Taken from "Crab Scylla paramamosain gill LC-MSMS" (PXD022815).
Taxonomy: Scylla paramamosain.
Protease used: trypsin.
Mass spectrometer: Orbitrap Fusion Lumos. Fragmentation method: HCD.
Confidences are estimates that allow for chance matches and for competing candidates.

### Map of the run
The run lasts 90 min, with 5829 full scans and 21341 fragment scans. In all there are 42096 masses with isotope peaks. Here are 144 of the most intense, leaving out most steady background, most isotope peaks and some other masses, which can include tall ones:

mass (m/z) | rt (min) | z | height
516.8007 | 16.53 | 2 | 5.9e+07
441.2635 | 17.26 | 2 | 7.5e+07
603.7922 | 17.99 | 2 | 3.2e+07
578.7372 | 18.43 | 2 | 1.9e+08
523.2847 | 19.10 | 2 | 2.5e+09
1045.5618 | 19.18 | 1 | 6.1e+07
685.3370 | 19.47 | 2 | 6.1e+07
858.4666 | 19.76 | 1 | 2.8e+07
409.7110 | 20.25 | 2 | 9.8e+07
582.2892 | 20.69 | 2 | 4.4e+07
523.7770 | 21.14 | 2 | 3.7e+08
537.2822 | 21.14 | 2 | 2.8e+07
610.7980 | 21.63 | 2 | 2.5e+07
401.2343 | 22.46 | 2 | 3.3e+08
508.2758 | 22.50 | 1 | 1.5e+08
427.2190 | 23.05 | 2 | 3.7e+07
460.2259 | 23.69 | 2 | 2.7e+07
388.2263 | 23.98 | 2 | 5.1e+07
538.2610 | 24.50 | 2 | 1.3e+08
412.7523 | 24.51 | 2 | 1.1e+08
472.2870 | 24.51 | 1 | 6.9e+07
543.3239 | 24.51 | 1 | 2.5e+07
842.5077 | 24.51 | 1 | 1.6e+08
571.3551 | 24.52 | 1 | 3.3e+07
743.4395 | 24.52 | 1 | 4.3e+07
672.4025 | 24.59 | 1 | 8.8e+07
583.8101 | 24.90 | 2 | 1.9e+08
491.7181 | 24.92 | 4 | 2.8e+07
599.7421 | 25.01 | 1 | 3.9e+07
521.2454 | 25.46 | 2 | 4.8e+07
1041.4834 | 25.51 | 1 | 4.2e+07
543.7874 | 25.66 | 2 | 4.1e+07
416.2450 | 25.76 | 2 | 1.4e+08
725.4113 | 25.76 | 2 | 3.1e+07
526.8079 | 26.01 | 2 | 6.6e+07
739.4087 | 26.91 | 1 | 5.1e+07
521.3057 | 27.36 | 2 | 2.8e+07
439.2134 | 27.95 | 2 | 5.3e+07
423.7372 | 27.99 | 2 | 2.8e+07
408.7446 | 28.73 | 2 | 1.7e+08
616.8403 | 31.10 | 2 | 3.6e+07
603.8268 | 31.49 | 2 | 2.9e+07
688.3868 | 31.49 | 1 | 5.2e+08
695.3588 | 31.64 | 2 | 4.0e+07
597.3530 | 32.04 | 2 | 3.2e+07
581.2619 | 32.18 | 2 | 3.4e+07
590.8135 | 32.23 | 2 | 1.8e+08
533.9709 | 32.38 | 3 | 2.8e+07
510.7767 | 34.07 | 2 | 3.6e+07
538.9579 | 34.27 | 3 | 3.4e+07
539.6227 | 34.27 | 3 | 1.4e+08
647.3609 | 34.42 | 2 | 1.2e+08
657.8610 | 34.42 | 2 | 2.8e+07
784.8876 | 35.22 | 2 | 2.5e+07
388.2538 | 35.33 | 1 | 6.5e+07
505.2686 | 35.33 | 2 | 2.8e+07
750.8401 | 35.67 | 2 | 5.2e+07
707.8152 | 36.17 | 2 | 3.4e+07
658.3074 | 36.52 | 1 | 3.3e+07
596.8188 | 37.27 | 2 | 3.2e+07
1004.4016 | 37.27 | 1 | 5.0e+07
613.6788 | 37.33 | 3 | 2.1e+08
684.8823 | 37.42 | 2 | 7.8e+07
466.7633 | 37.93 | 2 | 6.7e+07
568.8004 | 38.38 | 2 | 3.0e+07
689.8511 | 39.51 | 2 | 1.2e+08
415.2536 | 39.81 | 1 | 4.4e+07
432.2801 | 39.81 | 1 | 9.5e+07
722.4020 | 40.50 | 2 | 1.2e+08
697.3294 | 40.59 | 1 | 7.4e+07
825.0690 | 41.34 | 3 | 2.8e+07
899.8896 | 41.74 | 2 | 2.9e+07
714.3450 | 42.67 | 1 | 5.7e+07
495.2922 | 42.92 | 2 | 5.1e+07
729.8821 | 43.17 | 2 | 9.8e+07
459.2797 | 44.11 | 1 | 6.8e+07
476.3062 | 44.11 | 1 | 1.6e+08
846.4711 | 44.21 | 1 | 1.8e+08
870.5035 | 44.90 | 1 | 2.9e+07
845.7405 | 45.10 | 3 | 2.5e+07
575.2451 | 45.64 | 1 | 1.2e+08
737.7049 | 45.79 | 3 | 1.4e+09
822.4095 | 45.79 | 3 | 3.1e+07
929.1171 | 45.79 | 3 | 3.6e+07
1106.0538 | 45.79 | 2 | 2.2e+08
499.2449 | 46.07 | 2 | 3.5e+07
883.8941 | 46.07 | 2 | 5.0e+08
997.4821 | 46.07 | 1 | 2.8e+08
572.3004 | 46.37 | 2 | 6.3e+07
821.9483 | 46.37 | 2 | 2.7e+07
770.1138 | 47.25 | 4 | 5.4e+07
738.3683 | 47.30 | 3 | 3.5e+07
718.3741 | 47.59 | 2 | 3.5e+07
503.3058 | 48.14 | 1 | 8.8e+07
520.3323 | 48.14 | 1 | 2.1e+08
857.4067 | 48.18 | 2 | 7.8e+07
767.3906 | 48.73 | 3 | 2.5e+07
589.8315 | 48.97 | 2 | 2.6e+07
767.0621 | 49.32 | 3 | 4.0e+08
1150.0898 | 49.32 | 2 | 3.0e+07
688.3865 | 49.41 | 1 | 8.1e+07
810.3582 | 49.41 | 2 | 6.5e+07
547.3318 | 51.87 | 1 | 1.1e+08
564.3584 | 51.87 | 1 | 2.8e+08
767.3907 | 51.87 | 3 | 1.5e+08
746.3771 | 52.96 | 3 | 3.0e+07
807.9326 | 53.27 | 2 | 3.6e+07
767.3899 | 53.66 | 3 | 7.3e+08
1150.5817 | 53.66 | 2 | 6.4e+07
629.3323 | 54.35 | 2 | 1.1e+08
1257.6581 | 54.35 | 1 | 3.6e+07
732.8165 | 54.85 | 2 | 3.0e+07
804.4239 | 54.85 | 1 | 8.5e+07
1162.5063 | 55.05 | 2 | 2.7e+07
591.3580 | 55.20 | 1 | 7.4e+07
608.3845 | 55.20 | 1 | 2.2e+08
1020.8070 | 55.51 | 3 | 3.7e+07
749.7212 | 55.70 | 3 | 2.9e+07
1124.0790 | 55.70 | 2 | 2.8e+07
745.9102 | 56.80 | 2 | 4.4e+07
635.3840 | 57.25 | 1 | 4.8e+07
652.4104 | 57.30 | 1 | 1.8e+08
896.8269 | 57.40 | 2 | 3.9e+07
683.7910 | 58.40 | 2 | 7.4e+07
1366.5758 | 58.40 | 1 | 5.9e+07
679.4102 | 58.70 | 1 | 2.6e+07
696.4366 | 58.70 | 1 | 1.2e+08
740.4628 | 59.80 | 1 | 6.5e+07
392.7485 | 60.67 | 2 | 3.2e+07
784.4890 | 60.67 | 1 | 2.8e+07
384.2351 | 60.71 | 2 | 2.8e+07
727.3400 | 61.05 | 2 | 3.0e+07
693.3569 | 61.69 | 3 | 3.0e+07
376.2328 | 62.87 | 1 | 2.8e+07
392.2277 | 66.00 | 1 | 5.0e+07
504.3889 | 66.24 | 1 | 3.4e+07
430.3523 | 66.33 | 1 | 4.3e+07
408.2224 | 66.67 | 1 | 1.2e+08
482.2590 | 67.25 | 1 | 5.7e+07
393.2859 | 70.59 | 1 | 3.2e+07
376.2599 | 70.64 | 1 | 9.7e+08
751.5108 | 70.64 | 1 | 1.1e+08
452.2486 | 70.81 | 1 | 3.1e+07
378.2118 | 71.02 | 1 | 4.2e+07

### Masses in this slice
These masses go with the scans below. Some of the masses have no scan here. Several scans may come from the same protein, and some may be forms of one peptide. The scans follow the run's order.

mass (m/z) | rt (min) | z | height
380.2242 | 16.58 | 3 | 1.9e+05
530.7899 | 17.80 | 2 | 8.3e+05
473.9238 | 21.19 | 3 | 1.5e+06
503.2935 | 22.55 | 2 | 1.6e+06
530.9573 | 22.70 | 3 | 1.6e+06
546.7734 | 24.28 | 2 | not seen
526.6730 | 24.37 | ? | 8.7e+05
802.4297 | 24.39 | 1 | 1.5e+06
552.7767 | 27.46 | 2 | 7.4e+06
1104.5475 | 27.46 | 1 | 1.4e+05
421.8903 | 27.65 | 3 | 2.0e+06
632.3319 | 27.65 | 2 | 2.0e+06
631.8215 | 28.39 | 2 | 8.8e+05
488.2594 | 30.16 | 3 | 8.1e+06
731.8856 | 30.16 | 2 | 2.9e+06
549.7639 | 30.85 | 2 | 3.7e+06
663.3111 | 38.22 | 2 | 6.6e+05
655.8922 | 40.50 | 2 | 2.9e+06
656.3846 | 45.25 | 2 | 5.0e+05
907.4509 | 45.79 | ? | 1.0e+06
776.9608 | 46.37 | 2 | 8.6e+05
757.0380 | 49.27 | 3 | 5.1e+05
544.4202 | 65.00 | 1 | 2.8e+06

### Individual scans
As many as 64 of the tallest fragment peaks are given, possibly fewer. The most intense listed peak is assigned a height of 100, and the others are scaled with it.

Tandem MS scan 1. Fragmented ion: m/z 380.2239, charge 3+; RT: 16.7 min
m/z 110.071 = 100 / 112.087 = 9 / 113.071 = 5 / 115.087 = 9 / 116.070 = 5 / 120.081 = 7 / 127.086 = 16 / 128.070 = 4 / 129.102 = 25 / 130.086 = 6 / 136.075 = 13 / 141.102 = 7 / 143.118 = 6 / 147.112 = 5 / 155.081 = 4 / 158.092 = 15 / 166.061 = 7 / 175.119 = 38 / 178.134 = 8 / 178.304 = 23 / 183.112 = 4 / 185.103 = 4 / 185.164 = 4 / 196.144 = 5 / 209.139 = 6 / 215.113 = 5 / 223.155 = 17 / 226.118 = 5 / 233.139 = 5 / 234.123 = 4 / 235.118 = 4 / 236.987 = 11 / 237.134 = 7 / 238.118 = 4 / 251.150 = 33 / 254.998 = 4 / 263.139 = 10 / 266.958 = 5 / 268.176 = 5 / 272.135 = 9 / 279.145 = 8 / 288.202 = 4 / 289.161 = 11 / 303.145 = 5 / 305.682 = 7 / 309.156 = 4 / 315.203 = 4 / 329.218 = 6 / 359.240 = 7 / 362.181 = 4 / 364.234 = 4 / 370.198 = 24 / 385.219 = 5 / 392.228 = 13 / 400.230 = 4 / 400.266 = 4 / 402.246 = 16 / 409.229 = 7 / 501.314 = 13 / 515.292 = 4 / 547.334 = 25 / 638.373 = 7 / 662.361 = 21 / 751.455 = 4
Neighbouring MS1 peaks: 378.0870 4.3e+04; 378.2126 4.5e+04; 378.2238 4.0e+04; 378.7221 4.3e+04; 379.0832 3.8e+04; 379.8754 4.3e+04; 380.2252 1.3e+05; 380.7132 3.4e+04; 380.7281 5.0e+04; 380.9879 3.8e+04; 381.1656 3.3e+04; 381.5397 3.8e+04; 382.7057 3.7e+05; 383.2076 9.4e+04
Marked peaks: imm(H) (110.071); imm(R-NH3) (112.087); y1-NH3+ (158.092); y1+ (175.119); HV-CO internal (209.139); y2-NH3+ (215.113); a2+ (223.155); b2-H2O+ (233.139); HV internal (237.134); b2+ (251.150); y3-NH3+ (272.135); y3+ (289.161); LHL internal (364.234); b3-H2O+ (370.198); y4-NH3+ (385.219); y4+ (402.246); y5+ (501.314); y6+ (638.373); y7+ (751.455)
Call: HLHLHVLGGR (99%)
Source protein: HIT domain-containing protein (O3P69_018752, A0AAW0SRM6)

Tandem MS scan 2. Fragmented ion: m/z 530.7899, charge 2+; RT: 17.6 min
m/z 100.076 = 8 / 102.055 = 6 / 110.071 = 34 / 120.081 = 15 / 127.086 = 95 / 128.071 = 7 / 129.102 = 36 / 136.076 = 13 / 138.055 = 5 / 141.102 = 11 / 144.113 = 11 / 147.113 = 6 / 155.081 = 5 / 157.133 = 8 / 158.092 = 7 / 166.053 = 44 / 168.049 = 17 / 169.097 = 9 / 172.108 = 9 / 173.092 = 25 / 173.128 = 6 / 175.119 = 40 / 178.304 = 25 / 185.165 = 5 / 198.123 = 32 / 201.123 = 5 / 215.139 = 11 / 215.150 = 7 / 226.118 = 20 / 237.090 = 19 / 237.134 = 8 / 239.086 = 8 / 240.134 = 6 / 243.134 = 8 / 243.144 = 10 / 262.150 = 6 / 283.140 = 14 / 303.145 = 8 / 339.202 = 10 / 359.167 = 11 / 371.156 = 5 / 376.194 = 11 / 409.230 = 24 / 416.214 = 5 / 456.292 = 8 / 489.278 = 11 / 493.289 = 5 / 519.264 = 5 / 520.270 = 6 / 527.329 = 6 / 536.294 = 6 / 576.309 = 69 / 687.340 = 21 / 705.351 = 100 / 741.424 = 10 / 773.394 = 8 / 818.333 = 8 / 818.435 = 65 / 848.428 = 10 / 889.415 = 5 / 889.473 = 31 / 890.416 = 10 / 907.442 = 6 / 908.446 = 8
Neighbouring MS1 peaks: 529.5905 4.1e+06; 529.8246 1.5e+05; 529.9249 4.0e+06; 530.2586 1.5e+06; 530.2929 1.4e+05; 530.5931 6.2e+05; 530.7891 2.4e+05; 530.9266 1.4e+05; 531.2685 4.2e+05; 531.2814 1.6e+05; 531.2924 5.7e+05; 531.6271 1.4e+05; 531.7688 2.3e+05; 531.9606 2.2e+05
Marked peaks: imm(E) (102.055); a1+ (144.113); y1-NH3+ (158.092); b1+ (172.108); SI-CO internal (173.128); y1+ (175.119); SI internal (201.123); IE-CO internal (215.139); a2+ (215.150); b2-NH3+ (226.118); IE internal (243.134); b2+ (243.144); y2+ (262.150); b3-NH3+ (339.202); y3-NH3+ (359.167); y3+ (376.194); y4+ (489.278); y5+ (576.309); y6-H2O+ (687.340); y6+ (705.351); y7+ (818.435); y8+ (889.473)
Call: [Carbamyl]-KAIESINSR (80%); or K[Carbamyl]AIESINSR (10%)
Source protein: Large ribosomal subunit protein eL30 (O3P69_004423, A0AAW0UBX9)

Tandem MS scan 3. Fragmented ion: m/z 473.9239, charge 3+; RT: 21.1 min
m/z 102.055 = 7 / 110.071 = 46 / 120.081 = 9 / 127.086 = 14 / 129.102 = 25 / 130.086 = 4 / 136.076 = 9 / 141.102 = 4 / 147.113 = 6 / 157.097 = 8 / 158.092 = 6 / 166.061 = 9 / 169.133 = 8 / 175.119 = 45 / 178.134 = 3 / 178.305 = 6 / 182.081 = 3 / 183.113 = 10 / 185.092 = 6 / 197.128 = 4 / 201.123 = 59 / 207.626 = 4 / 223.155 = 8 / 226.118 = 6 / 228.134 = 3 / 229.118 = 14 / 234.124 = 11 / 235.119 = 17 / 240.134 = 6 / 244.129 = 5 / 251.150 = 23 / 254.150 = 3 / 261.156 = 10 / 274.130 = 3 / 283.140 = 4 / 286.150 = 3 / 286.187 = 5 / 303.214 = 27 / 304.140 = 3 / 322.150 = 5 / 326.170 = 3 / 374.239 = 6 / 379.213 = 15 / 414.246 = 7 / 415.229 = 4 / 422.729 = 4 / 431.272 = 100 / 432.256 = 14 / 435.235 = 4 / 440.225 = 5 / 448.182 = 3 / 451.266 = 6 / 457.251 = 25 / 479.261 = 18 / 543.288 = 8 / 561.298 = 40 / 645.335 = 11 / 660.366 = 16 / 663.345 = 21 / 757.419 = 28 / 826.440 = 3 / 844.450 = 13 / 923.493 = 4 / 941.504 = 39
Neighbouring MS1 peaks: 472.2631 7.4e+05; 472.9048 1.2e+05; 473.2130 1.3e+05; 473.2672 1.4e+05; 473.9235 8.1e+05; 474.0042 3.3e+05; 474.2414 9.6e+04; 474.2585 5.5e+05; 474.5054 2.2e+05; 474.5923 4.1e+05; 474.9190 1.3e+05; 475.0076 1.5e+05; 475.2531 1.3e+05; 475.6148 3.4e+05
Marked peaks: imm(E) (102.055); imm(H) (110.071); PS-CO internal (157.097); y1-NH3+ (158.092); PV-CO internal (169.133); y1+ (175.119); PS internal (185.092); PV internal (197.128); a2+ (201.123); y3-H2O++ (207.626); LH-CO internal (223.155); b2+ (229.118); HP internal (235.119); b4++ (240.134); LH internal (251.150); y2-NH3+ (286.187); y2+ (303.214); HPS-H2O internal (304.140); HPS internal (322.150); PVE internal (326.170); y6++ (379.213); y3-H2O+ (414.246); y3-NH3+ (415.229); y7++ (422.729); y3+ (432.256); LHPS internal (435.235); a4+ (451.266); b4+ (479.261); y4-H2O+ (543.288); y4+ (561.298); b6-H2O+ (645.335); y5+ (660.366); b6+ (663.345); y6+ (757.419); y7-H2O+ (826.440); y7+ (844.450); y8-H2O+ (923.493); y8+ (941.504)
Call: DLLHPSPVEEKR (99%)
Source protein: 40S ribosomal protein S27 (O3P69_007590, A0AAW0UXX6)

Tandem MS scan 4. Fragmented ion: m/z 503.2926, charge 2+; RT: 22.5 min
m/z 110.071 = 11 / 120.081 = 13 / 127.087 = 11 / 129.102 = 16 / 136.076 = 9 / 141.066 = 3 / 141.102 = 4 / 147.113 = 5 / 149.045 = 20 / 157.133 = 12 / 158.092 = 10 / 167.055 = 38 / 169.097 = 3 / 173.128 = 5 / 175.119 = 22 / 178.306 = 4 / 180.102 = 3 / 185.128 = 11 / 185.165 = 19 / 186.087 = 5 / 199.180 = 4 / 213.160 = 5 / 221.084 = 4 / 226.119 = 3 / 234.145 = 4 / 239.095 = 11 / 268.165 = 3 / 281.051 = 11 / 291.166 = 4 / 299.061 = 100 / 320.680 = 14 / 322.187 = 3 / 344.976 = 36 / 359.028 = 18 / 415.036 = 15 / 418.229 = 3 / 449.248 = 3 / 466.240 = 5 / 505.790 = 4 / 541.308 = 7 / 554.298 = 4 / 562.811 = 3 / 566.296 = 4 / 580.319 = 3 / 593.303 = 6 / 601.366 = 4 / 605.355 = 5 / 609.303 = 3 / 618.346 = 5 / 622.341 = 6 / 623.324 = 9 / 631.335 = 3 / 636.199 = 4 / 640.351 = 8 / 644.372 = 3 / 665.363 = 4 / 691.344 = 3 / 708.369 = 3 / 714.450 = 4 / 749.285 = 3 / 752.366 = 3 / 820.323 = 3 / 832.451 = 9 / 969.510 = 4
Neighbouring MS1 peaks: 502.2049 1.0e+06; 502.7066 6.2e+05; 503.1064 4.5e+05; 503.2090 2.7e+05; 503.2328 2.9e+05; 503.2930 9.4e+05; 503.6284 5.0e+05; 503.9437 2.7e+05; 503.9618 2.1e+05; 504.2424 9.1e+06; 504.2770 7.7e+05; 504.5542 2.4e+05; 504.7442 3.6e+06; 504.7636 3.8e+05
Marked peaks: y1-H2O+ (129.102); y1+ (147.113); a2+ (157.133); b2+ (185.128); y3+ (291.166); y5+ (609.303); y6-CH4SO+ (644.372); y6-NH3+ (691.344); y6+ (708.369)
Call: LALVM[Oxidation]K[Carbamyl]SGK (40%)
Source protein: Large ribosomal subunit protein eL30 (O3P69_004423, A0AAW0UBX9), if the peptide is right

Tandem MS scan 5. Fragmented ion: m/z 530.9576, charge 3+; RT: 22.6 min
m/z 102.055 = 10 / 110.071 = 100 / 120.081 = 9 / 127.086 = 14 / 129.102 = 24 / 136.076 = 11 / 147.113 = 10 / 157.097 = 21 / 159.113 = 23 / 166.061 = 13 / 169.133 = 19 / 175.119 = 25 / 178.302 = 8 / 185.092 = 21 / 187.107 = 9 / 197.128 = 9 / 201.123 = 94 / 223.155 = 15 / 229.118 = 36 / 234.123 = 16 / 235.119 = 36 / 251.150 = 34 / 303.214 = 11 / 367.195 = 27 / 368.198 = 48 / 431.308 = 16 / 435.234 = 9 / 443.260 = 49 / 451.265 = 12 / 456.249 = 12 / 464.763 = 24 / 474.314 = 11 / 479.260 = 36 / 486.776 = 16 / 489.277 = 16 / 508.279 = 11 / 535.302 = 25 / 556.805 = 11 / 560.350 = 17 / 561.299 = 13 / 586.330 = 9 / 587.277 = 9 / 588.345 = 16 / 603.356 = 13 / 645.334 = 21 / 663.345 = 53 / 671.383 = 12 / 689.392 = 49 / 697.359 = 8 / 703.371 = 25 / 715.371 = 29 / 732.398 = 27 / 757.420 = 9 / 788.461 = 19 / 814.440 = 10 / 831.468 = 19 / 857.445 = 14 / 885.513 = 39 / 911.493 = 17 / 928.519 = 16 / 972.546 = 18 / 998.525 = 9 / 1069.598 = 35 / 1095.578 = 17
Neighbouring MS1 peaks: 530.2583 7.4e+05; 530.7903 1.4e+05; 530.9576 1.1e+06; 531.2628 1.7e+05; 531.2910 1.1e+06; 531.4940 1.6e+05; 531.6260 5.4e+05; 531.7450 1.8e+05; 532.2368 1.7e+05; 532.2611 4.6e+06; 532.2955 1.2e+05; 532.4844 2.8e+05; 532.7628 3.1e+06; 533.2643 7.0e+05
Against scan 3, the neutral mass is about 171.10 Da heavier. Shared peaks include scan 3's b2+, b4+ and b6+. Shifted by that mass: that scan's y2+ to 474.314 (y3+ here), y3+ to 603.356 (y4+ here), y4+ to 732.398 (y5+ here), y5+ to 831.468 (y6+ here), y6+ to 928.519 (y7+ here).
Marked peaks: imm(E) (102.055); imm(H) (110.071); y1-H2O+ (129.102); y1+ (147.113); PS-CO internal (157.097); PV-CO internal (169.133); PS internal (185.092); PV internal (197.128); a2+ (201.123); LH-CO internal (223.155); b2+ (229.118); HP internal (235.119); LH internal (251.150); y2+ (303.214); LHPS internal (435.234); a4+ (451.265); y7-NH3++ (456.249); y7++ (464.763); y3+ (474.314); b4+ (479.260); y8++ (508.279); y9++ (556.805); y4-NH3+ (586.330); y4+ (603.356); b6-H2O+ (645.334); b6+ (663.345); y5-NH3+ (715.371); y5+ (732.398); y6-NH3+ (814.440); y6+ (831.468); y7-NH3+ (911.493); y7+ (928.519); y8-NH3+ (998.525); y9-NH3+ (1095.578)
Call: DLLHPSPVEEK[Carbamyl]RK (90%)
Source protein: 40S ribosomal protein S27 (O3P69_007590, A0AAW0UXX6)

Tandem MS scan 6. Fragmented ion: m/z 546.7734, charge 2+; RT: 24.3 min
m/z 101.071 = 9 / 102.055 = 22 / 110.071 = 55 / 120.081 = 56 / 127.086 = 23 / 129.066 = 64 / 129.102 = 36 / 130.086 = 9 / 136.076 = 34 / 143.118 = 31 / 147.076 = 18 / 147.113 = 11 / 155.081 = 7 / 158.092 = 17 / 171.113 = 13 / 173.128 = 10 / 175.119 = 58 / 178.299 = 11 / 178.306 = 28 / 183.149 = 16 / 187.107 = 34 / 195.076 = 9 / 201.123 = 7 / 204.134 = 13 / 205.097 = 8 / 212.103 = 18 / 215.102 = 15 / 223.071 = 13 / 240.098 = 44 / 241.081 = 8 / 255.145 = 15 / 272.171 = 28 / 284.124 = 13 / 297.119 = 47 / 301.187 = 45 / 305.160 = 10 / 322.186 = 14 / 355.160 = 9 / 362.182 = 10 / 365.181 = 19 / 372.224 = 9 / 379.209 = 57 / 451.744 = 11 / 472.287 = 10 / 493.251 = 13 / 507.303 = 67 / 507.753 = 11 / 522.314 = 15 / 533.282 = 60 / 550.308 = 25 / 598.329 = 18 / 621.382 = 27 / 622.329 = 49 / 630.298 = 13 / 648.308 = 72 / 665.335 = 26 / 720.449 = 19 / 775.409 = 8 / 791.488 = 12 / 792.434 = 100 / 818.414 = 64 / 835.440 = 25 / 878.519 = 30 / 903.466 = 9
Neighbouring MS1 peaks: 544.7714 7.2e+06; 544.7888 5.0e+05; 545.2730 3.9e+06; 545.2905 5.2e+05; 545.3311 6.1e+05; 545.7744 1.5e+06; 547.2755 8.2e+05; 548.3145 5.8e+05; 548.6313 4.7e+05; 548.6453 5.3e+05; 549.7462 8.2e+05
Marked peaks: imm(Q) (101.071); a1+ (102.055); imm(F) (120.081); y1-NH3+ (158.092); y1+ (175.119); b2-H2O+ (240.098); b2-NH3+ (241.081); b3-H2O+ (297.119); y2-NH3+ (305.160); y2+ (322.186); y3-NH3+ (362.182); y3+ (379.209); y4-NH3+ (533.282); y4+ (550.308); y5-NH3+ (648.308); y5+ (665.335); y7-NH3+ (818.414); y7+ (835.440)
Call: EQGLDK[Carbamyl]GFR (85%)
Source protein: HIT domain-containing protein (O3P69_018752, A0AAW0SRM6)

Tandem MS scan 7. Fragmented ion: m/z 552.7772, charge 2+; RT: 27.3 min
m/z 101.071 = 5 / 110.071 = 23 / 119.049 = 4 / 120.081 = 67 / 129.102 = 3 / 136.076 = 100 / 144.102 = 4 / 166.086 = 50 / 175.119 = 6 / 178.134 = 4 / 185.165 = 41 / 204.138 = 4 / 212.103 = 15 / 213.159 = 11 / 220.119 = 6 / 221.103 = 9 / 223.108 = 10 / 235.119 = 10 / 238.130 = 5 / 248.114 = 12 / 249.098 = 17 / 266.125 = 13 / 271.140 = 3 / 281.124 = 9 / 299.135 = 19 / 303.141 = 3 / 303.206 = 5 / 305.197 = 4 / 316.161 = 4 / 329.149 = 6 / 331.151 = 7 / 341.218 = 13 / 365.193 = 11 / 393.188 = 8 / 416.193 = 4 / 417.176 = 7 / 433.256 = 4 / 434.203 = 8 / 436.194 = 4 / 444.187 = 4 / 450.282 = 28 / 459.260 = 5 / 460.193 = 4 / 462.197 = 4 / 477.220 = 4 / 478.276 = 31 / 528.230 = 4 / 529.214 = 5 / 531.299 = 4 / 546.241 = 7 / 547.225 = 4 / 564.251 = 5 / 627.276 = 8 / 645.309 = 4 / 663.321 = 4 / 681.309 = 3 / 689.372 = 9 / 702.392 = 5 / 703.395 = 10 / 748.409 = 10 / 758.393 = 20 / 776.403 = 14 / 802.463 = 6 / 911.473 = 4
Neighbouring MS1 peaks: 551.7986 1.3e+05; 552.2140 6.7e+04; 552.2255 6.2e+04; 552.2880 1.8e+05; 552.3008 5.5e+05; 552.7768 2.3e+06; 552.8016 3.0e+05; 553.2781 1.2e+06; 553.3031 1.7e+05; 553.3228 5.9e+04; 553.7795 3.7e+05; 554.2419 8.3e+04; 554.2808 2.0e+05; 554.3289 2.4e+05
Marked peaks: imm(Q) (101.071); imm(H) (110.071); imm(F) (120.081); imm(Y) (136.076); y1+ (166.086); a2+ (185.165); PN internal (212.103); b2+ (213.159); HP internal (235.119); QH-CO internal (238.130); QH internal (266.125); PNS-H2O internal (281.124); PNS internal (299.135); y2+ (329.149); b3+ (341.218); VQH internal (365.193); HPNS internal (436.194); a4+ (450.282); PNSY internal (462.197); QHPN internal (477.220); b4+ (478.276); y5+ (627.276); b6+ (689.372); a7+ (748.409); b7-H2O+ (758.393); b7+ (776.403)
Call: LVQHPNSYF (99%)
Source protein: 40S ribosomal protein S27 (O3P69_007590, A0AAW0UXX6)

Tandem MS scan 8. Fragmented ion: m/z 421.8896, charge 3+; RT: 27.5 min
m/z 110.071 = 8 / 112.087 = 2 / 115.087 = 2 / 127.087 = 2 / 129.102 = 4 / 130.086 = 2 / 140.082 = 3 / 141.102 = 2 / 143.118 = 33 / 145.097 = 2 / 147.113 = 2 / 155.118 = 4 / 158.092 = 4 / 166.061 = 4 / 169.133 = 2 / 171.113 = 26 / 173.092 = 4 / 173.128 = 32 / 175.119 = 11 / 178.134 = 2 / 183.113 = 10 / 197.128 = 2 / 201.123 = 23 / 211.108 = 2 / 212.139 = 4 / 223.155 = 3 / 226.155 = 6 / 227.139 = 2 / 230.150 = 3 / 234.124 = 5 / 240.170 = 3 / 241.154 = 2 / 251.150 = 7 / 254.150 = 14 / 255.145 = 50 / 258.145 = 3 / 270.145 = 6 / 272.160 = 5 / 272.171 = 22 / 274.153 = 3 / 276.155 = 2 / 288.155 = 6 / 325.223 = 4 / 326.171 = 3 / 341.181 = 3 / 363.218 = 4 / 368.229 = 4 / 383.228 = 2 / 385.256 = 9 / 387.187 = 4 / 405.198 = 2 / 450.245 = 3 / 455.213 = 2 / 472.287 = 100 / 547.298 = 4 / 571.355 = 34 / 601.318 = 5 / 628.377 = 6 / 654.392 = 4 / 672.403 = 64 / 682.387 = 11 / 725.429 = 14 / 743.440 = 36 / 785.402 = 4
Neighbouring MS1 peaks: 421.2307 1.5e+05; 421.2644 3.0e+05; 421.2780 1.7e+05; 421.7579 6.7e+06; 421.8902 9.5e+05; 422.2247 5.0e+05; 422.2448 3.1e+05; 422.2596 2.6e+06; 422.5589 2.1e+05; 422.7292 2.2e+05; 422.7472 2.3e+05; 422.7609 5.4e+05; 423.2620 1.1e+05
Compared with scan 3, this peptide measures about 156.10 Da lighter. Moved by the same mass: scan 3's y2+ to 147.113 (y1+ here), y3+ to 276.155 (y2+ here), y4+ to 405.198 (y3+ here), y6+ to 601.318 (y5+ here), y8+ to 785.402 (y7+ here).
Marked peaks: imm(H) (110.071); y1-H2O+ (129.102); y1-NH3+ (130.086); y1+ (147.113); a2+ (201.123); b2-H2O+ (211.108); y2-H2O+ (258.145); y2+ (276.155); y3-H2O+ (387.187); y3+ (405.198); y5+ (601.318); y7+ (785.402)
Call: DLLHPSPVEEK (90%)
Source protein: 40S ribosomal protein S27 (O3P69_007590, A0AAW0UXX6)

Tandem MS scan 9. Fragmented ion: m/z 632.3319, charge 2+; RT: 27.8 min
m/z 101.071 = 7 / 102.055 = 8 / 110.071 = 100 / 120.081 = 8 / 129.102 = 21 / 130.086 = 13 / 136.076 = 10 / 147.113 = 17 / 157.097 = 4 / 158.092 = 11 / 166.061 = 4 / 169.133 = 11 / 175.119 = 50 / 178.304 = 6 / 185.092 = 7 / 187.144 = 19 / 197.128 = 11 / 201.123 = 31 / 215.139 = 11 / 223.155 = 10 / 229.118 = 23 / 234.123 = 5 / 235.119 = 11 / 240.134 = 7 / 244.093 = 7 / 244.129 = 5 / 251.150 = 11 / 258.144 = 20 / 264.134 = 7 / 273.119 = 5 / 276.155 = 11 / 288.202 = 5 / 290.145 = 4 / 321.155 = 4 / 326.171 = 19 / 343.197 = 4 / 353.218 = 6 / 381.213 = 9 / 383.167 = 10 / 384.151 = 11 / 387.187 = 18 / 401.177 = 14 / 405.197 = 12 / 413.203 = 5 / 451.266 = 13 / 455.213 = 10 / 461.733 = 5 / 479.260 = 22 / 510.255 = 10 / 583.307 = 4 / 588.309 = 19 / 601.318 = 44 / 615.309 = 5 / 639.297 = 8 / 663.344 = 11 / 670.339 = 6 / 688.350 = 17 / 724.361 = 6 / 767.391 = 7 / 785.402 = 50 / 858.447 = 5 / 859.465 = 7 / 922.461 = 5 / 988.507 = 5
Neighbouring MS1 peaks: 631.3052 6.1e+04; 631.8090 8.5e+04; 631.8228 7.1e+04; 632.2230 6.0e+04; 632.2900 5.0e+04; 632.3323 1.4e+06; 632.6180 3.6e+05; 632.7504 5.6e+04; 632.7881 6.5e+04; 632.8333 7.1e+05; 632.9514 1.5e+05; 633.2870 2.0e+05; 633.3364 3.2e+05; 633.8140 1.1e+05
The same neutral mass as scan 8, at another charge and at about the same time. The peaks in common include that scan's y1+, y2+, y3+, y5+ and y7+.
Marked peaks: imm(E) (102.055); imm(H) (110.071); y1-H2O+ (129.102); y1-NH3+ (130.086); y1+ (147.113); PS-CO internal (157.097); PV-CO internal (169.133); PS internal (185.092); PV internal (197.128); a2+ (201.123); LH-CO internal (223.155); b2+ (229.118); HP internal (235.119); LH internal (251.150); y2-H2O+ (258.144); y2+ (276.155); PVE internal (326.171); PSPV internal (381.213); y3-H2O+ (387.187); y3+ (405.197); SPVE internal (413.203); a4+ (451.266); PVEE internal (455.213); y8++ (461.733); b4+ (479.260); PSPVE internal (510.255); y5-H2O+ (583.307); y5+ (601.318); PSPVEE internal (639.297); b6+ (663.344); y6-H2O+ (670.339); y6+ (688.350); y7-H2O+ (767.391); y7+ (785.402); b8+ (859.465); y8+ (922.461); b9+ (988.507)
Call: DLLHPSPVEEK (99%)
Source protein: 40S ribosomal protein S27 (O3P69_007590, A0AAW0UXX6)

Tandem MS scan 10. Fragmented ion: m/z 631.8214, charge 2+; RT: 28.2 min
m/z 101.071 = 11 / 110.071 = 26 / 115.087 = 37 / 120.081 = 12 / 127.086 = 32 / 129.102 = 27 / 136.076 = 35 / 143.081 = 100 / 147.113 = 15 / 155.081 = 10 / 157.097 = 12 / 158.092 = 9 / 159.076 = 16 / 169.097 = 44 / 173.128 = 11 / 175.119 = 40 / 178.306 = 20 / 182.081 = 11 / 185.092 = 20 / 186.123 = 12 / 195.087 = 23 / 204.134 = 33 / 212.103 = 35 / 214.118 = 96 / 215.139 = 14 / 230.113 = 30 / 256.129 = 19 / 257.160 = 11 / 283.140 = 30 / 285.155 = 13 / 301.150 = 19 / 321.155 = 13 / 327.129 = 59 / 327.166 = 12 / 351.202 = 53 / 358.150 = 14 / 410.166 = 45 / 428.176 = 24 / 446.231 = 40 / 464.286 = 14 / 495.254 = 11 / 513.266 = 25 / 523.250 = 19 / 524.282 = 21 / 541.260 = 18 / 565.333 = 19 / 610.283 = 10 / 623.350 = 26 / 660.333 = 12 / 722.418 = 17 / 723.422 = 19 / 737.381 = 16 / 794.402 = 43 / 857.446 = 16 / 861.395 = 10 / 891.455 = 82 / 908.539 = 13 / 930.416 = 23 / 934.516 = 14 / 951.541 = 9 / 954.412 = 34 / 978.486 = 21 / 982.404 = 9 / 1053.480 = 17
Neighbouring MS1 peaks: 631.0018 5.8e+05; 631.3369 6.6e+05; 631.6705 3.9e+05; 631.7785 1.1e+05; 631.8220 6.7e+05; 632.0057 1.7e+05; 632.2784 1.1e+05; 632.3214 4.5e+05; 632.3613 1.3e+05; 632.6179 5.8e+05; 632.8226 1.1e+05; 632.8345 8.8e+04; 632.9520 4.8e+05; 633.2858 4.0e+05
Marked peaks: a2+ (115.087); imm(F) (120.081); y1-H2O+ (129.102); b2+ (143.081); y1+ (147.113); a3+ (186.123); y2+ (204.134); PGG internal (212.103); b3+ (214.118); AAS internal (230.113); ASP internal (256.129); a4+ (257.160); b4+ (285.155); AAAS internal (301.150); PGGD internal (327.129); AASP internal (327.166); y3+ (351.202); PGGDT internal (428.176); y9++ (446.231); y4+ (464.286); PGGDTI internal (541.260); y5+ (565.333); y7+ (737.381); y8+ (794.402); y9+ (891.455); y10+ (978.486)
Call: AAAASPGGDTIFGK (99%)
Source protein: HIT domain-containing protein (O3P69_018752, A0AAW0SRM6)

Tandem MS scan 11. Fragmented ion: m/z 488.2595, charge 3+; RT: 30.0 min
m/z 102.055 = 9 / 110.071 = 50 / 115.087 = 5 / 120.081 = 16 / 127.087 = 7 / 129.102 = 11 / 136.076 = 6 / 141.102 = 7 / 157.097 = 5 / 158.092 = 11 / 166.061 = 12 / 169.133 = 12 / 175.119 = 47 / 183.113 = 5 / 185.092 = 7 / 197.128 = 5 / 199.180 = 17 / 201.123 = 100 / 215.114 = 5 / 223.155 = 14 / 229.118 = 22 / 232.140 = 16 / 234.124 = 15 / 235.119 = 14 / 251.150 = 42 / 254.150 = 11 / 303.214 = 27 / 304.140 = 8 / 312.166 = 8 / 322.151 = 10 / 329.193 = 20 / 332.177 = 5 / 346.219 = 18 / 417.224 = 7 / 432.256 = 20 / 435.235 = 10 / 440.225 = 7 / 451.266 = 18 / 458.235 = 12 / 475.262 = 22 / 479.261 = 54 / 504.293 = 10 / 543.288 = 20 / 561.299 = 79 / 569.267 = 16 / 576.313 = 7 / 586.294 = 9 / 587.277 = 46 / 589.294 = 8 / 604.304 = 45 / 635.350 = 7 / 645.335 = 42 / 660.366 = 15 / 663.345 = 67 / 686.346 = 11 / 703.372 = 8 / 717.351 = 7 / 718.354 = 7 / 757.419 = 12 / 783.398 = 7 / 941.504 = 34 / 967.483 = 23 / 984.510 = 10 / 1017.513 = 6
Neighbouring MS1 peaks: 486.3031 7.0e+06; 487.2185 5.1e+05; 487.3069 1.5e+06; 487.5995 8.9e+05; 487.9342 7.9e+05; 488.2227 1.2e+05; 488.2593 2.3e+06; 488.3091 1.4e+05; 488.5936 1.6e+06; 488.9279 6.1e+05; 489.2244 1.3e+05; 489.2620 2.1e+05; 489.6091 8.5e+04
Relative to scan 3, this peptide measures about 43.01 Da heavier. The peaks in common include scan 3's b2+, b4+, b6+ and y1+. Moved by the same mass: scan 3's y2+ to 346.219, y3+ to 475.262, y4+ to 604.304, y5+ to 703.372, y8+ to 984.510.
Marked peaks: imm(E) (102.055); imm(H) (110.071); PS-CO internal (157.097); y1-NH3+ (158.092); PV-CO internal (169.133); y1+ (175.119); PS internal (185.092); PV internal (197.128); a2+ (201.123); LH-CO internal (223.155); b2+ (229.118); HP internal (235.119); LH internal (251.150); HPS-H2O internal (304.140); HPS internal (322.151); y2-NH3+ (329.193); b6++ (332.177); y2+ (346.219); LHPS internal (435.235); a4+ (451.266); y3-NH3+ (458.235); y3+ (475.262); b4+ (479.261); b5+ (576.313); y4-H2O+ (586.294); y4-NH3+ (587.277); y4+ (604.304); a6+ (635.350); b6-H2O+ (645.335); b6+ (663.345); y5-NH3+ (686.346); y5+ (703.372); y6-NH3+ (783.398); y8-NH3+ (967.483); y8+ (984.510)
Call: DLLHPSPVEEK[Carbamyl]R (90%)
Source protein: 40S ribosomal protein S27 (O3P69_007590, A0AAW0UXX6)

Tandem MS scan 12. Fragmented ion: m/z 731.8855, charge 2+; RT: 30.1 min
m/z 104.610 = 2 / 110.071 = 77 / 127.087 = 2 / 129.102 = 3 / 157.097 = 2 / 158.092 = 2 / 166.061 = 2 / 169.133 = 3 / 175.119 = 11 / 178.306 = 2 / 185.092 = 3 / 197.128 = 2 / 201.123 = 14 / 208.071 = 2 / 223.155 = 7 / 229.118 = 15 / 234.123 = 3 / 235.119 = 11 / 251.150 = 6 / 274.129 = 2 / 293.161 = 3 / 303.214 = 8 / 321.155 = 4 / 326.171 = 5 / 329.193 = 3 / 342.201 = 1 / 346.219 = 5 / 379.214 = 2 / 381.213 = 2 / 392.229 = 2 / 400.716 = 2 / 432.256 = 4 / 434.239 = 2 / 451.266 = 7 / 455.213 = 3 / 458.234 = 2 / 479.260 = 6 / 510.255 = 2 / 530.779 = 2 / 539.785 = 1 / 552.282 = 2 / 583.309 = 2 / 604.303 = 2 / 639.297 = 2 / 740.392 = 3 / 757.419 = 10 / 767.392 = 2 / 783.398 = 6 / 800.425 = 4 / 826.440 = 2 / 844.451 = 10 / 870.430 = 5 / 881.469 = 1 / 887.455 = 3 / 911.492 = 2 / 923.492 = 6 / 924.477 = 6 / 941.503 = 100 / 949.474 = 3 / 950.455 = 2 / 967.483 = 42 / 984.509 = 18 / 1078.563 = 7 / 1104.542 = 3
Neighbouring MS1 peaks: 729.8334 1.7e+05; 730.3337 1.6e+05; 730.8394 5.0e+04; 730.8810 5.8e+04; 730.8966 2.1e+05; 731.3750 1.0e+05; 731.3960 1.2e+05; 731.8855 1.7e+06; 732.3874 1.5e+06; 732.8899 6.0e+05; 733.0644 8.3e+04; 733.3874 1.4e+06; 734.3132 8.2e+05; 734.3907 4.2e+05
Marked peaks: imm(H) (110.071); PS-CO internal (157.097); y1-NH3+ (158.092); PV-CO internal (169.133); y1+ (175.119); PS internal (185.092); PV internal (197.128); a2+ (201.123); LH-CO internal (223.155); b2+ (229.118); HP internal (235.119); LH internal (251.150); PVE internal (326.171); y2-NH3+ (329.193); b3+ (342.201); y2+ (346.219); PSPV internal (381.213); y6++ (400.716); a4+ (451.266); PVEE internal (455.213); y3-NH3+ (458.234); b4+ (479.260); PSPVE internal (510.255); y9-H2O++ (552.282); y4+ (604.303); PSPVEE internal (639.297); y6-NH3+ (783.398); y6+ (800.425); y7-NH3+ (870.430); y7+ (887.455); y8-NH3+ (967.483); y8+ (984.509); y9-NH3+ (1104.542)
Call: DLLHPSPVEEK[Carbamyl]R (45%)
Source protein: 40S ribosomal protein S27 (O3P69_007590, A0AAW0UXX6), if the peptide is right

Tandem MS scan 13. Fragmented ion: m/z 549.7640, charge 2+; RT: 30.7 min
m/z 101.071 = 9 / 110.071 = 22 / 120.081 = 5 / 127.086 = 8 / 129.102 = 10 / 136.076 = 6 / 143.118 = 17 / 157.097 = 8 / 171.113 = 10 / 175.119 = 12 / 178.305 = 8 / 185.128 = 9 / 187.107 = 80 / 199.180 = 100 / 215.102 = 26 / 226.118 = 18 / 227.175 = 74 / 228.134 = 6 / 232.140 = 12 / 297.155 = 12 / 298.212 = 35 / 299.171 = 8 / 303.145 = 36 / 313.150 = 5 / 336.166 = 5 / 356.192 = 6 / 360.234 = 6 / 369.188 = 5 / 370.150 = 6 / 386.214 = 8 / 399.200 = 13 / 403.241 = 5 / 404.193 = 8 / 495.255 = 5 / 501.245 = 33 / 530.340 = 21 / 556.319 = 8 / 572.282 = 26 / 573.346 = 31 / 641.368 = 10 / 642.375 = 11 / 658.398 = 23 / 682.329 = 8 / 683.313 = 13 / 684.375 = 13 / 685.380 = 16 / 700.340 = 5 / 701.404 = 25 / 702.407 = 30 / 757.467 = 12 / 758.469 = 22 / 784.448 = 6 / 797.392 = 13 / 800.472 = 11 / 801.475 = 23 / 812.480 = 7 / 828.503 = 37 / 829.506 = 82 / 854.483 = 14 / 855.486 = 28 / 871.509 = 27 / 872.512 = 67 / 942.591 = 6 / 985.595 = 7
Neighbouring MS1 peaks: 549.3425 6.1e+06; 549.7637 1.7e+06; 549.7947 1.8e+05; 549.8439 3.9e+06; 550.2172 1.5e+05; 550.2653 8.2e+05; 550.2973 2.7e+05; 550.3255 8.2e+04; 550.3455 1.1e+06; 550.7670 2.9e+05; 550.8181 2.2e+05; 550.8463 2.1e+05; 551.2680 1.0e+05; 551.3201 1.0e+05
Marked peaks: imm(Q) (101.071); imm(H) (110.071); imm(F) (120.081); a2+ (187.107); b2+ (215.102); PQA internal (297.155); y2+ (303.145); SPQ internal (313.150); PTH internal (336.166); y7++ (399.200); y3+ (404.193); PQAPT internal (495.255); y4+ (501.245); y5+ (572.282); y6-H2O+ (682.329); y6-NH3+ (683.313); y6+ (700.340); y7+ (797.392)
Call: DVSPQAPTHF (99%)
Source protein: HIT domain-containing protein (O3P69_018752, A0AAW0SRM6)

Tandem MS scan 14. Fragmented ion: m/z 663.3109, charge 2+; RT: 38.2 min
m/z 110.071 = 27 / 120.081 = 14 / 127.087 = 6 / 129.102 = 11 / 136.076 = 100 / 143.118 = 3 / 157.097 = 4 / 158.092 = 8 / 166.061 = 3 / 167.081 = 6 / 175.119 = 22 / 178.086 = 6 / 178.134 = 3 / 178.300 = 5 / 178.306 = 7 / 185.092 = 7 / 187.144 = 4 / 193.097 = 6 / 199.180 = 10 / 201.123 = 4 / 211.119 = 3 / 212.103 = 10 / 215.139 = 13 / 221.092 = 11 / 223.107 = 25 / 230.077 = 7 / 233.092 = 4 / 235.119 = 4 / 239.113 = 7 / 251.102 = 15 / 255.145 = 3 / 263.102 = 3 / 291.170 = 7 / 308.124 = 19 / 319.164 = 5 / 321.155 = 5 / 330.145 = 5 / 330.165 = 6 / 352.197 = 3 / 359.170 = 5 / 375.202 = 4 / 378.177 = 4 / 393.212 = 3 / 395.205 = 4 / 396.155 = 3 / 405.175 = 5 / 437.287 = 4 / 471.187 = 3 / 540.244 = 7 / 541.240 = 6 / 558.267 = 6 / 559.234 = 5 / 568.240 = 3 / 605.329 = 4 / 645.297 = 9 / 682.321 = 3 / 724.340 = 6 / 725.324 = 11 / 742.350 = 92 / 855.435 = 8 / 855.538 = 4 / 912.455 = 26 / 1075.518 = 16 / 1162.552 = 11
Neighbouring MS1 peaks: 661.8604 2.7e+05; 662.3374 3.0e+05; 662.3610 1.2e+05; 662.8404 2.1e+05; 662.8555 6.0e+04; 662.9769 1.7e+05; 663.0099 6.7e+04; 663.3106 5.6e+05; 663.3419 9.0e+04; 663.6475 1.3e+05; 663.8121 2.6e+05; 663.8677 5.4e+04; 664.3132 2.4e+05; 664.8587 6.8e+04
Marked peaks: imm(Y) (136.076); PS-CO internal (157.097); y1-NH3+ (158.092); PS-H2O internal (167.081); y1+ (175.119); PS internal (185.092); YG-CO internal (193.097); YG internal (221.092); a2+ (223.107); b2-H2O+ (233.092); b2+ (251.102); SYG internal (308.124); y2-NH3+ (321.155); y3-NH3+ (378.177); y3+ (395.205); b3-H2O+ (396.155); PSYG internal (405.175); b4+ (471.187); y4-NH3+ (541.240); y4+ (558.267); PSYGY internal (568.240); y5+ (645.297); y6-H2O+ (724.340); y6-NH3+ (725.324); y6+ (742.350); y7+ (855.435); y8+ (912.455); y9+ (1075.518); y10+ (1162.552)
Call: YSYGLPSYGYR (99%)
Source protein: Uncharacterized protein (O3P69_003785, A0AAW0UF92)

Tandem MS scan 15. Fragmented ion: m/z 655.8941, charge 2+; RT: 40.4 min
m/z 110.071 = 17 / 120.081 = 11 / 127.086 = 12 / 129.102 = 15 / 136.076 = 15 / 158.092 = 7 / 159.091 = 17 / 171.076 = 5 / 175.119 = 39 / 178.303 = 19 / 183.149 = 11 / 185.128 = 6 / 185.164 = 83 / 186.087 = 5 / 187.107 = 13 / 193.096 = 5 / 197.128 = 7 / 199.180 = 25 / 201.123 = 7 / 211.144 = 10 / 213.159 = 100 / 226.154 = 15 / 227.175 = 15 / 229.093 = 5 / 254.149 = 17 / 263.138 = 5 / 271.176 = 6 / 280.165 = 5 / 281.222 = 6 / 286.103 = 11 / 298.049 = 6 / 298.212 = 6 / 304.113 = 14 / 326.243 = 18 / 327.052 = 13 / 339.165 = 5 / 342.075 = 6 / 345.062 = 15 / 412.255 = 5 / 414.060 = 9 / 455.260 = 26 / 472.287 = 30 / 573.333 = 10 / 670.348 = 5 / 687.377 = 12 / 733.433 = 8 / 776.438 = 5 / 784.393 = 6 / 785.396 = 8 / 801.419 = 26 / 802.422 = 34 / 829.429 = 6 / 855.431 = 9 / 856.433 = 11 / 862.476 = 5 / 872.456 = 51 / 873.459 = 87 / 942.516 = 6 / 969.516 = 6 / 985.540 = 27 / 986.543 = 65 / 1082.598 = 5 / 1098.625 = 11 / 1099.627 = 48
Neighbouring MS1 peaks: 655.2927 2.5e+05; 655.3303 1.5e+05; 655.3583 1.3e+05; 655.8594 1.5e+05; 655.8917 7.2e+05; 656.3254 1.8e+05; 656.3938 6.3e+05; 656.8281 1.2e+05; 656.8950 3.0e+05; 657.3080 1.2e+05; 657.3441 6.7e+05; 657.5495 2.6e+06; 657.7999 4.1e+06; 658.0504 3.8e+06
Marked peaks: y1-NH3+ (158.092); y1+ (175.119); IA internal (185.128); a2+ (185.164); AN internal (186.087); II-CO internal (199.180); SL internal (201.123); b2+ (213.159); II internal (227.175); NN internal (229.093); y2-NH3+ (271.176); IIA internal (298.212); b3+ (326.243); IIAN internal (412.255); y4-NH3+ (455.260); y4+ (472.287); y5+ (573.333); y6-NH3+ (670.348); y6+ (687.377); y7-NH3+ (784.393); y7+ (801.419); y8-NH3+ (855.431); y8+ (872.456); y9+ (985.540); y10+ (1098.625)
Call: LVIIANNTPSLR (99%)
Source protein: Large ribosomal subunit protein eL30 (O3P69_004423, A0AAW0UBX9)

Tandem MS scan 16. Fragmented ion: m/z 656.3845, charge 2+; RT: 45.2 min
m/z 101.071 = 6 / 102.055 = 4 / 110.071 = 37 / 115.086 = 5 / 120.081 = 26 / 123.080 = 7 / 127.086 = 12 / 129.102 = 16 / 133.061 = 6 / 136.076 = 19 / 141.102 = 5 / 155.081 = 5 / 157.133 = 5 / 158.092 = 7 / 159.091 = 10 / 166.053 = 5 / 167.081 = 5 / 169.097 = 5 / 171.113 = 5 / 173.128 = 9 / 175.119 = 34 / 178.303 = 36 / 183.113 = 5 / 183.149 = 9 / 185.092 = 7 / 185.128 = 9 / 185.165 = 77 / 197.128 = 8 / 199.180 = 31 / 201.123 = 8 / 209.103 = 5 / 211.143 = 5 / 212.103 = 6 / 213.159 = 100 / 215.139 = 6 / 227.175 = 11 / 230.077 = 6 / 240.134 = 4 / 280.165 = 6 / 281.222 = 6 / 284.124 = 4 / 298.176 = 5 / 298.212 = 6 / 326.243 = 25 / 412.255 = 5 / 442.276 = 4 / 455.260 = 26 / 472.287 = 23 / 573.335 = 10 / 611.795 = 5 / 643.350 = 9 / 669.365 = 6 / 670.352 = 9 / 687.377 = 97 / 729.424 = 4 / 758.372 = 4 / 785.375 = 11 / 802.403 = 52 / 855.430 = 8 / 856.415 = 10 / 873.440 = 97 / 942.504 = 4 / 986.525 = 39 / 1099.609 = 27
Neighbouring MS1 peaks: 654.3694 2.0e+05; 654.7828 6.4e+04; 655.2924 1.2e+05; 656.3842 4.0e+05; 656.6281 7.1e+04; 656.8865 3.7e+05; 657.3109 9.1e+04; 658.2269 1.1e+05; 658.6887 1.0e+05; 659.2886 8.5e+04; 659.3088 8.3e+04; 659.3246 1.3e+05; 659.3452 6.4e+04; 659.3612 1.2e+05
Relative to scan 15, this peptide measures about 0.98 Da heavier. The peaks in common include scan 15's b2+, b3+, y1+, y4+, y5+ and y6+. Moved by the same mass: scan 15's y7+ to 802.403, y8+ to 873.440, y9+ to 986.525, y10+ to 1099.609.
Marked peaks: IA-CO internal (157.133); y1-NH3+ (158.092); PS-H2O internal (167.081); SL-CO internal (173.128); y1+ (175.119); SL-H2O internal (183.113); PS internal (185.092); IA internal (185.128); a2+ (185.165); II-CO internal (199.180); SL internal (201.123); b2+ (213.159); II internal (227.175); N[Deamidated]N internal (230.077); PSL-H2O internal (280.165); PSL internal (298.176); IIA internal (298.212); b3+ (326.243); y4-NH3+ (455.260); y4+ (472.287); y5+ (573.335); y6-H2O+ (669.365); y6-NH3+ (670.352); y6+ (687.377); y7-NH3+ (785.375); y7+ (802.403); y8-H2O+ (855.430); y8-NH3+ (856.415); y8+ (873.440); y9+ (986.525); y10+ (1099.609)
Call: LVIIAN[Deamidated]NTPSLR (99%)
Source protein: Large ribosomal subunit protein eL30 (O3P69_004423, A0AAW0UBX9)

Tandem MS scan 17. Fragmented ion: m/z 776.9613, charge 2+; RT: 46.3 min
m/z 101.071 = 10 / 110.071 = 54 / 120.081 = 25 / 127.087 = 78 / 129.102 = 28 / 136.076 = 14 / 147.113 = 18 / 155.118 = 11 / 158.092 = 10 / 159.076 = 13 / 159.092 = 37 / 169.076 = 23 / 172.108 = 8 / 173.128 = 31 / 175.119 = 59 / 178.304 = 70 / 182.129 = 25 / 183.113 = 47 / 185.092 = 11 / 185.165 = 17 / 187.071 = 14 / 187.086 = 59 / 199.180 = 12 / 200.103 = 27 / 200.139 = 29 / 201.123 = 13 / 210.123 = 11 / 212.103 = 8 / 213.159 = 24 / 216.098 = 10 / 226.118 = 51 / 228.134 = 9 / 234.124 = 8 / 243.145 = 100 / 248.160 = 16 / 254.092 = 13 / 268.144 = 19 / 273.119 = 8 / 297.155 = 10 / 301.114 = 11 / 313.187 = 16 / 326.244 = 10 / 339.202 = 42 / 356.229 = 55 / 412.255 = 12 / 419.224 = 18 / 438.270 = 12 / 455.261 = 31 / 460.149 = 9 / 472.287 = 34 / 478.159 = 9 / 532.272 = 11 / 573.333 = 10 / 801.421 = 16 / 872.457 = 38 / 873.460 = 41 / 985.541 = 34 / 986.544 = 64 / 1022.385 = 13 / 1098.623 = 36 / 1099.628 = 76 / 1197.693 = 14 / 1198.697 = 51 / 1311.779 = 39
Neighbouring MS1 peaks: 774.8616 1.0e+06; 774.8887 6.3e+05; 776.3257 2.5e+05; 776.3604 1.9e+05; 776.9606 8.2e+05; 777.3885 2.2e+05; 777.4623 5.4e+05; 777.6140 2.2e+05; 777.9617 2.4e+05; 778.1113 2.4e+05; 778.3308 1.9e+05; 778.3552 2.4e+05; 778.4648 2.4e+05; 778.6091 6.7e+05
Relative to scan 15, this peptide measures about 242.13 Da heavier. Shared peaks include scan 15's y1+, y4+, y5+, y7+, y8+, y9+ and y10+.
Marked peaks: y1-NH3+ (158.092); y1+ (175.119); b2-NH3+ (226.118); b2+ (243.145); LVI internal (326.244); b3-NH3+ (339.202); b3+ (356.229); IIAN internal (412.255); b4-NH3+ (438.270); y4-NH3+ (455.261); y4+ (472.287); y5+ (573.333); y7+ (801.421); y8+ (872.457); y8+ isotope (873.460); y9+ (985.541); y10+ (1098.623); y11+ (1197.693)
Call: AK[Carbamyl]LVIIANNTPSLR (80%); or [Carbamyl]-AKLVIIANNTPSLR (5%)
Source protein: Large ribosomal subunit protein eL30 (O3P69_004423, A0AAW0UBX9)

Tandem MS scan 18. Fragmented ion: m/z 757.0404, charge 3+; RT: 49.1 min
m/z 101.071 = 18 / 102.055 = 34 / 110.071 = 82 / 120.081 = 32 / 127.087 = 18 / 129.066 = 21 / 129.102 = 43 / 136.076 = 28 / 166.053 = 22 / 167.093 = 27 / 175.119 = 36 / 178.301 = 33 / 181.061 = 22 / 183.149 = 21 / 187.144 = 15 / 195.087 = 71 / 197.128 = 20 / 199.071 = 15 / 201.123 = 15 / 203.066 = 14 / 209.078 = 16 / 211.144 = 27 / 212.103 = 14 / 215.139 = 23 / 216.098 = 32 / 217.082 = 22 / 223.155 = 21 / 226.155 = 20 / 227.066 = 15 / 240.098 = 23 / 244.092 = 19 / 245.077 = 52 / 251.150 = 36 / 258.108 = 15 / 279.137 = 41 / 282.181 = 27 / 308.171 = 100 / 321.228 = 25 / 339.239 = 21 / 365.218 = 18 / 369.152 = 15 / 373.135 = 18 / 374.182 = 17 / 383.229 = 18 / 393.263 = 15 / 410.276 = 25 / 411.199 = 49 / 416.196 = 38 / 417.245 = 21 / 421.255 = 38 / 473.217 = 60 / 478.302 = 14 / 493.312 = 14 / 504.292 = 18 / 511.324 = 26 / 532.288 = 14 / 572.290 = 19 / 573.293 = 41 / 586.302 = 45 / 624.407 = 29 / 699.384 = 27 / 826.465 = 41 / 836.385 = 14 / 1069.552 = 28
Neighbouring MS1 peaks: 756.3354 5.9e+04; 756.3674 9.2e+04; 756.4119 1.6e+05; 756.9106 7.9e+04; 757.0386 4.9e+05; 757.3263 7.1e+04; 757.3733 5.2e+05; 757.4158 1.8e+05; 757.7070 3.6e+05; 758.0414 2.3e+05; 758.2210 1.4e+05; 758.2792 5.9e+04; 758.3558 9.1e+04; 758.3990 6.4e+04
Marked peaks: imm(Q) (101.071); imm(E) (102.055); imm(H) (110.071); y1+ (166.053); b4-NH3++ (197.128); y2-CH4SO+ (215.139); b2+ (226.155); DAG internal (244.092); y2+ (279.137); PLA internal (282.181); LGH internal (308.171); b3-H2O+ (321.228); b3+ (339.239); DEQ internal (373.135); PLAT internal (383.229); b4+ (410.276); y3+ (416.196); LLGH internal (421.255); y4+ (473.217); b5-H2O+ (493.312); b5+ (511.324); y5+ (586.302); b6+ (624.407); y6+ (699.384); b8+ (826.465); b11+ (1069.552)
Call: KPLATLSDAGDEDEQLLGHLM[Oxidation] (99%)
Source protein: HIT domain-containing protein (O3P69_018752, A0AAW0SRM6)

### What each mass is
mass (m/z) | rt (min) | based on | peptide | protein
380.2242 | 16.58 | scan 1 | HLHLHVLGGR | HIT domain-containing protein (A0AAW0SRM6)
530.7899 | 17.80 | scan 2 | [Carbamyl]-KAIESINSR (site uncertain) | Large ribosomal subunit protein eL30 (A0AAW0UBX9)
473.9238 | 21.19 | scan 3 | DLLHPSPVEEKR | 40S ribosomal protein S27 (A0AAW0UXX6)
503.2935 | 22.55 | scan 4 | LALVM[Oxidation]K[Carbamyl]SGK (only a guess) | Large ribosomal subunit protein eL30 (A0AAW0UBX9), if the peptide is right
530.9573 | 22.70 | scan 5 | DLLHPSPVEEK[Carbamyl]RK | 40S ribosomal protein S27 (A0AAW0UXX6)
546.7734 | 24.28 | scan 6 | EQGLDK[Carbamyl]GFR | HIT domain-containing protein (A0AAW0SRM6)
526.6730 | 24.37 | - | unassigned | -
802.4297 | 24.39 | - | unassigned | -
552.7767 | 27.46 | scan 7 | LVQHPNSYF | 40S ribosomal protein S27 (A0AAW0UXX6)
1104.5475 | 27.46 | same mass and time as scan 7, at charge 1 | LVQHPNSYF | 40S ribosomal protein S27 (A0AAW0UXX6)
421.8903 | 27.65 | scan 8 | DLLHPSPVEEK | 40S ribosomal protein S27 (A0AAW0UXX6)
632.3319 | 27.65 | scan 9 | DLLHPSPVEEK | 40S ribosomal protein S27 (A0AAW0UXX6)
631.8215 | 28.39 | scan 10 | AAAASPGGDTIFGK | HIT domain-containing protein (A0AAW0SRM6)
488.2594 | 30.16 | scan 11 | DLLHPSPVEEK[Carbamyl]R | 40S ribosomal protein S27 (A0AAW0UXX6)
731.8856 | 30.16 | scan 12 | DLLHPSPVEEK[Carbamyl]R (only a guess) | 40S ribosomal protein S27 (A0AAW0UXX6), if the peptide is right
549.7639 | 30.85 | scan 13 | DVSPQAPTHF | HIT domain-containing protein (A0AAW0SRM6)
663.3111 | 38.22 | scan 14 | YSYGLPSYGYR | Uncharacterized protein (A0AAW0UF92)
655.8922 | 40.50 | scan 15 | LVIIANNTPSLR | Large ribosomal subunit protein eL30 (A0AAW0UBX9)
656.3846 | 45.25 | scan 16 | LVIIAN[Deamidated]NTPSLR | Large ribosomal subunit protein eL30 (A0AAW0UBX9)
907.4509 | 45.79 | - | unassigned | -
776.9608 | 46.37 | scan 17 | AK[Carbamyl]LVIIANNTPSLR (site uncertain) | Large ribosomal subunit protein eL30 (A0AAW0UBX9)
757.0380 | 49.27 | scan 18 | KPLATLSDAGDEDEQLLGHLM[Oxidation] | HIT domain-containing protein (A0AAW0SRM6)
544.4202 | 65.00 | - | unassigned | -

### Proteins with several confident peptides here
- Scans 1, 6, 10, 13 and 18: 5 peptides of HIT domain-containing protein (O3P69_018752, A0AAW0SRM6). These scans cover residues 36-49, 71-80, 86-106, 115-123 and 138-147 of its 154 residues.
- Scans 2, 15, 16 and 17: 3 peptides of Large ribosomal subunit protein eL30 (O3P69_004423, A0AAW0UBX9). These scans cover residues 33-41 and 67-80 of its 135 residues. Scan 4 may belong here too.
- Scans 3, 5, 7, 8, 9 and 11: 4 peptides of 40S ribosomal protein S27 (O3P69_007590, A0AAW0UXX6). These scans cover residues 6-18 and 24-32 of its 84 residues. Scan 12 may belong here too.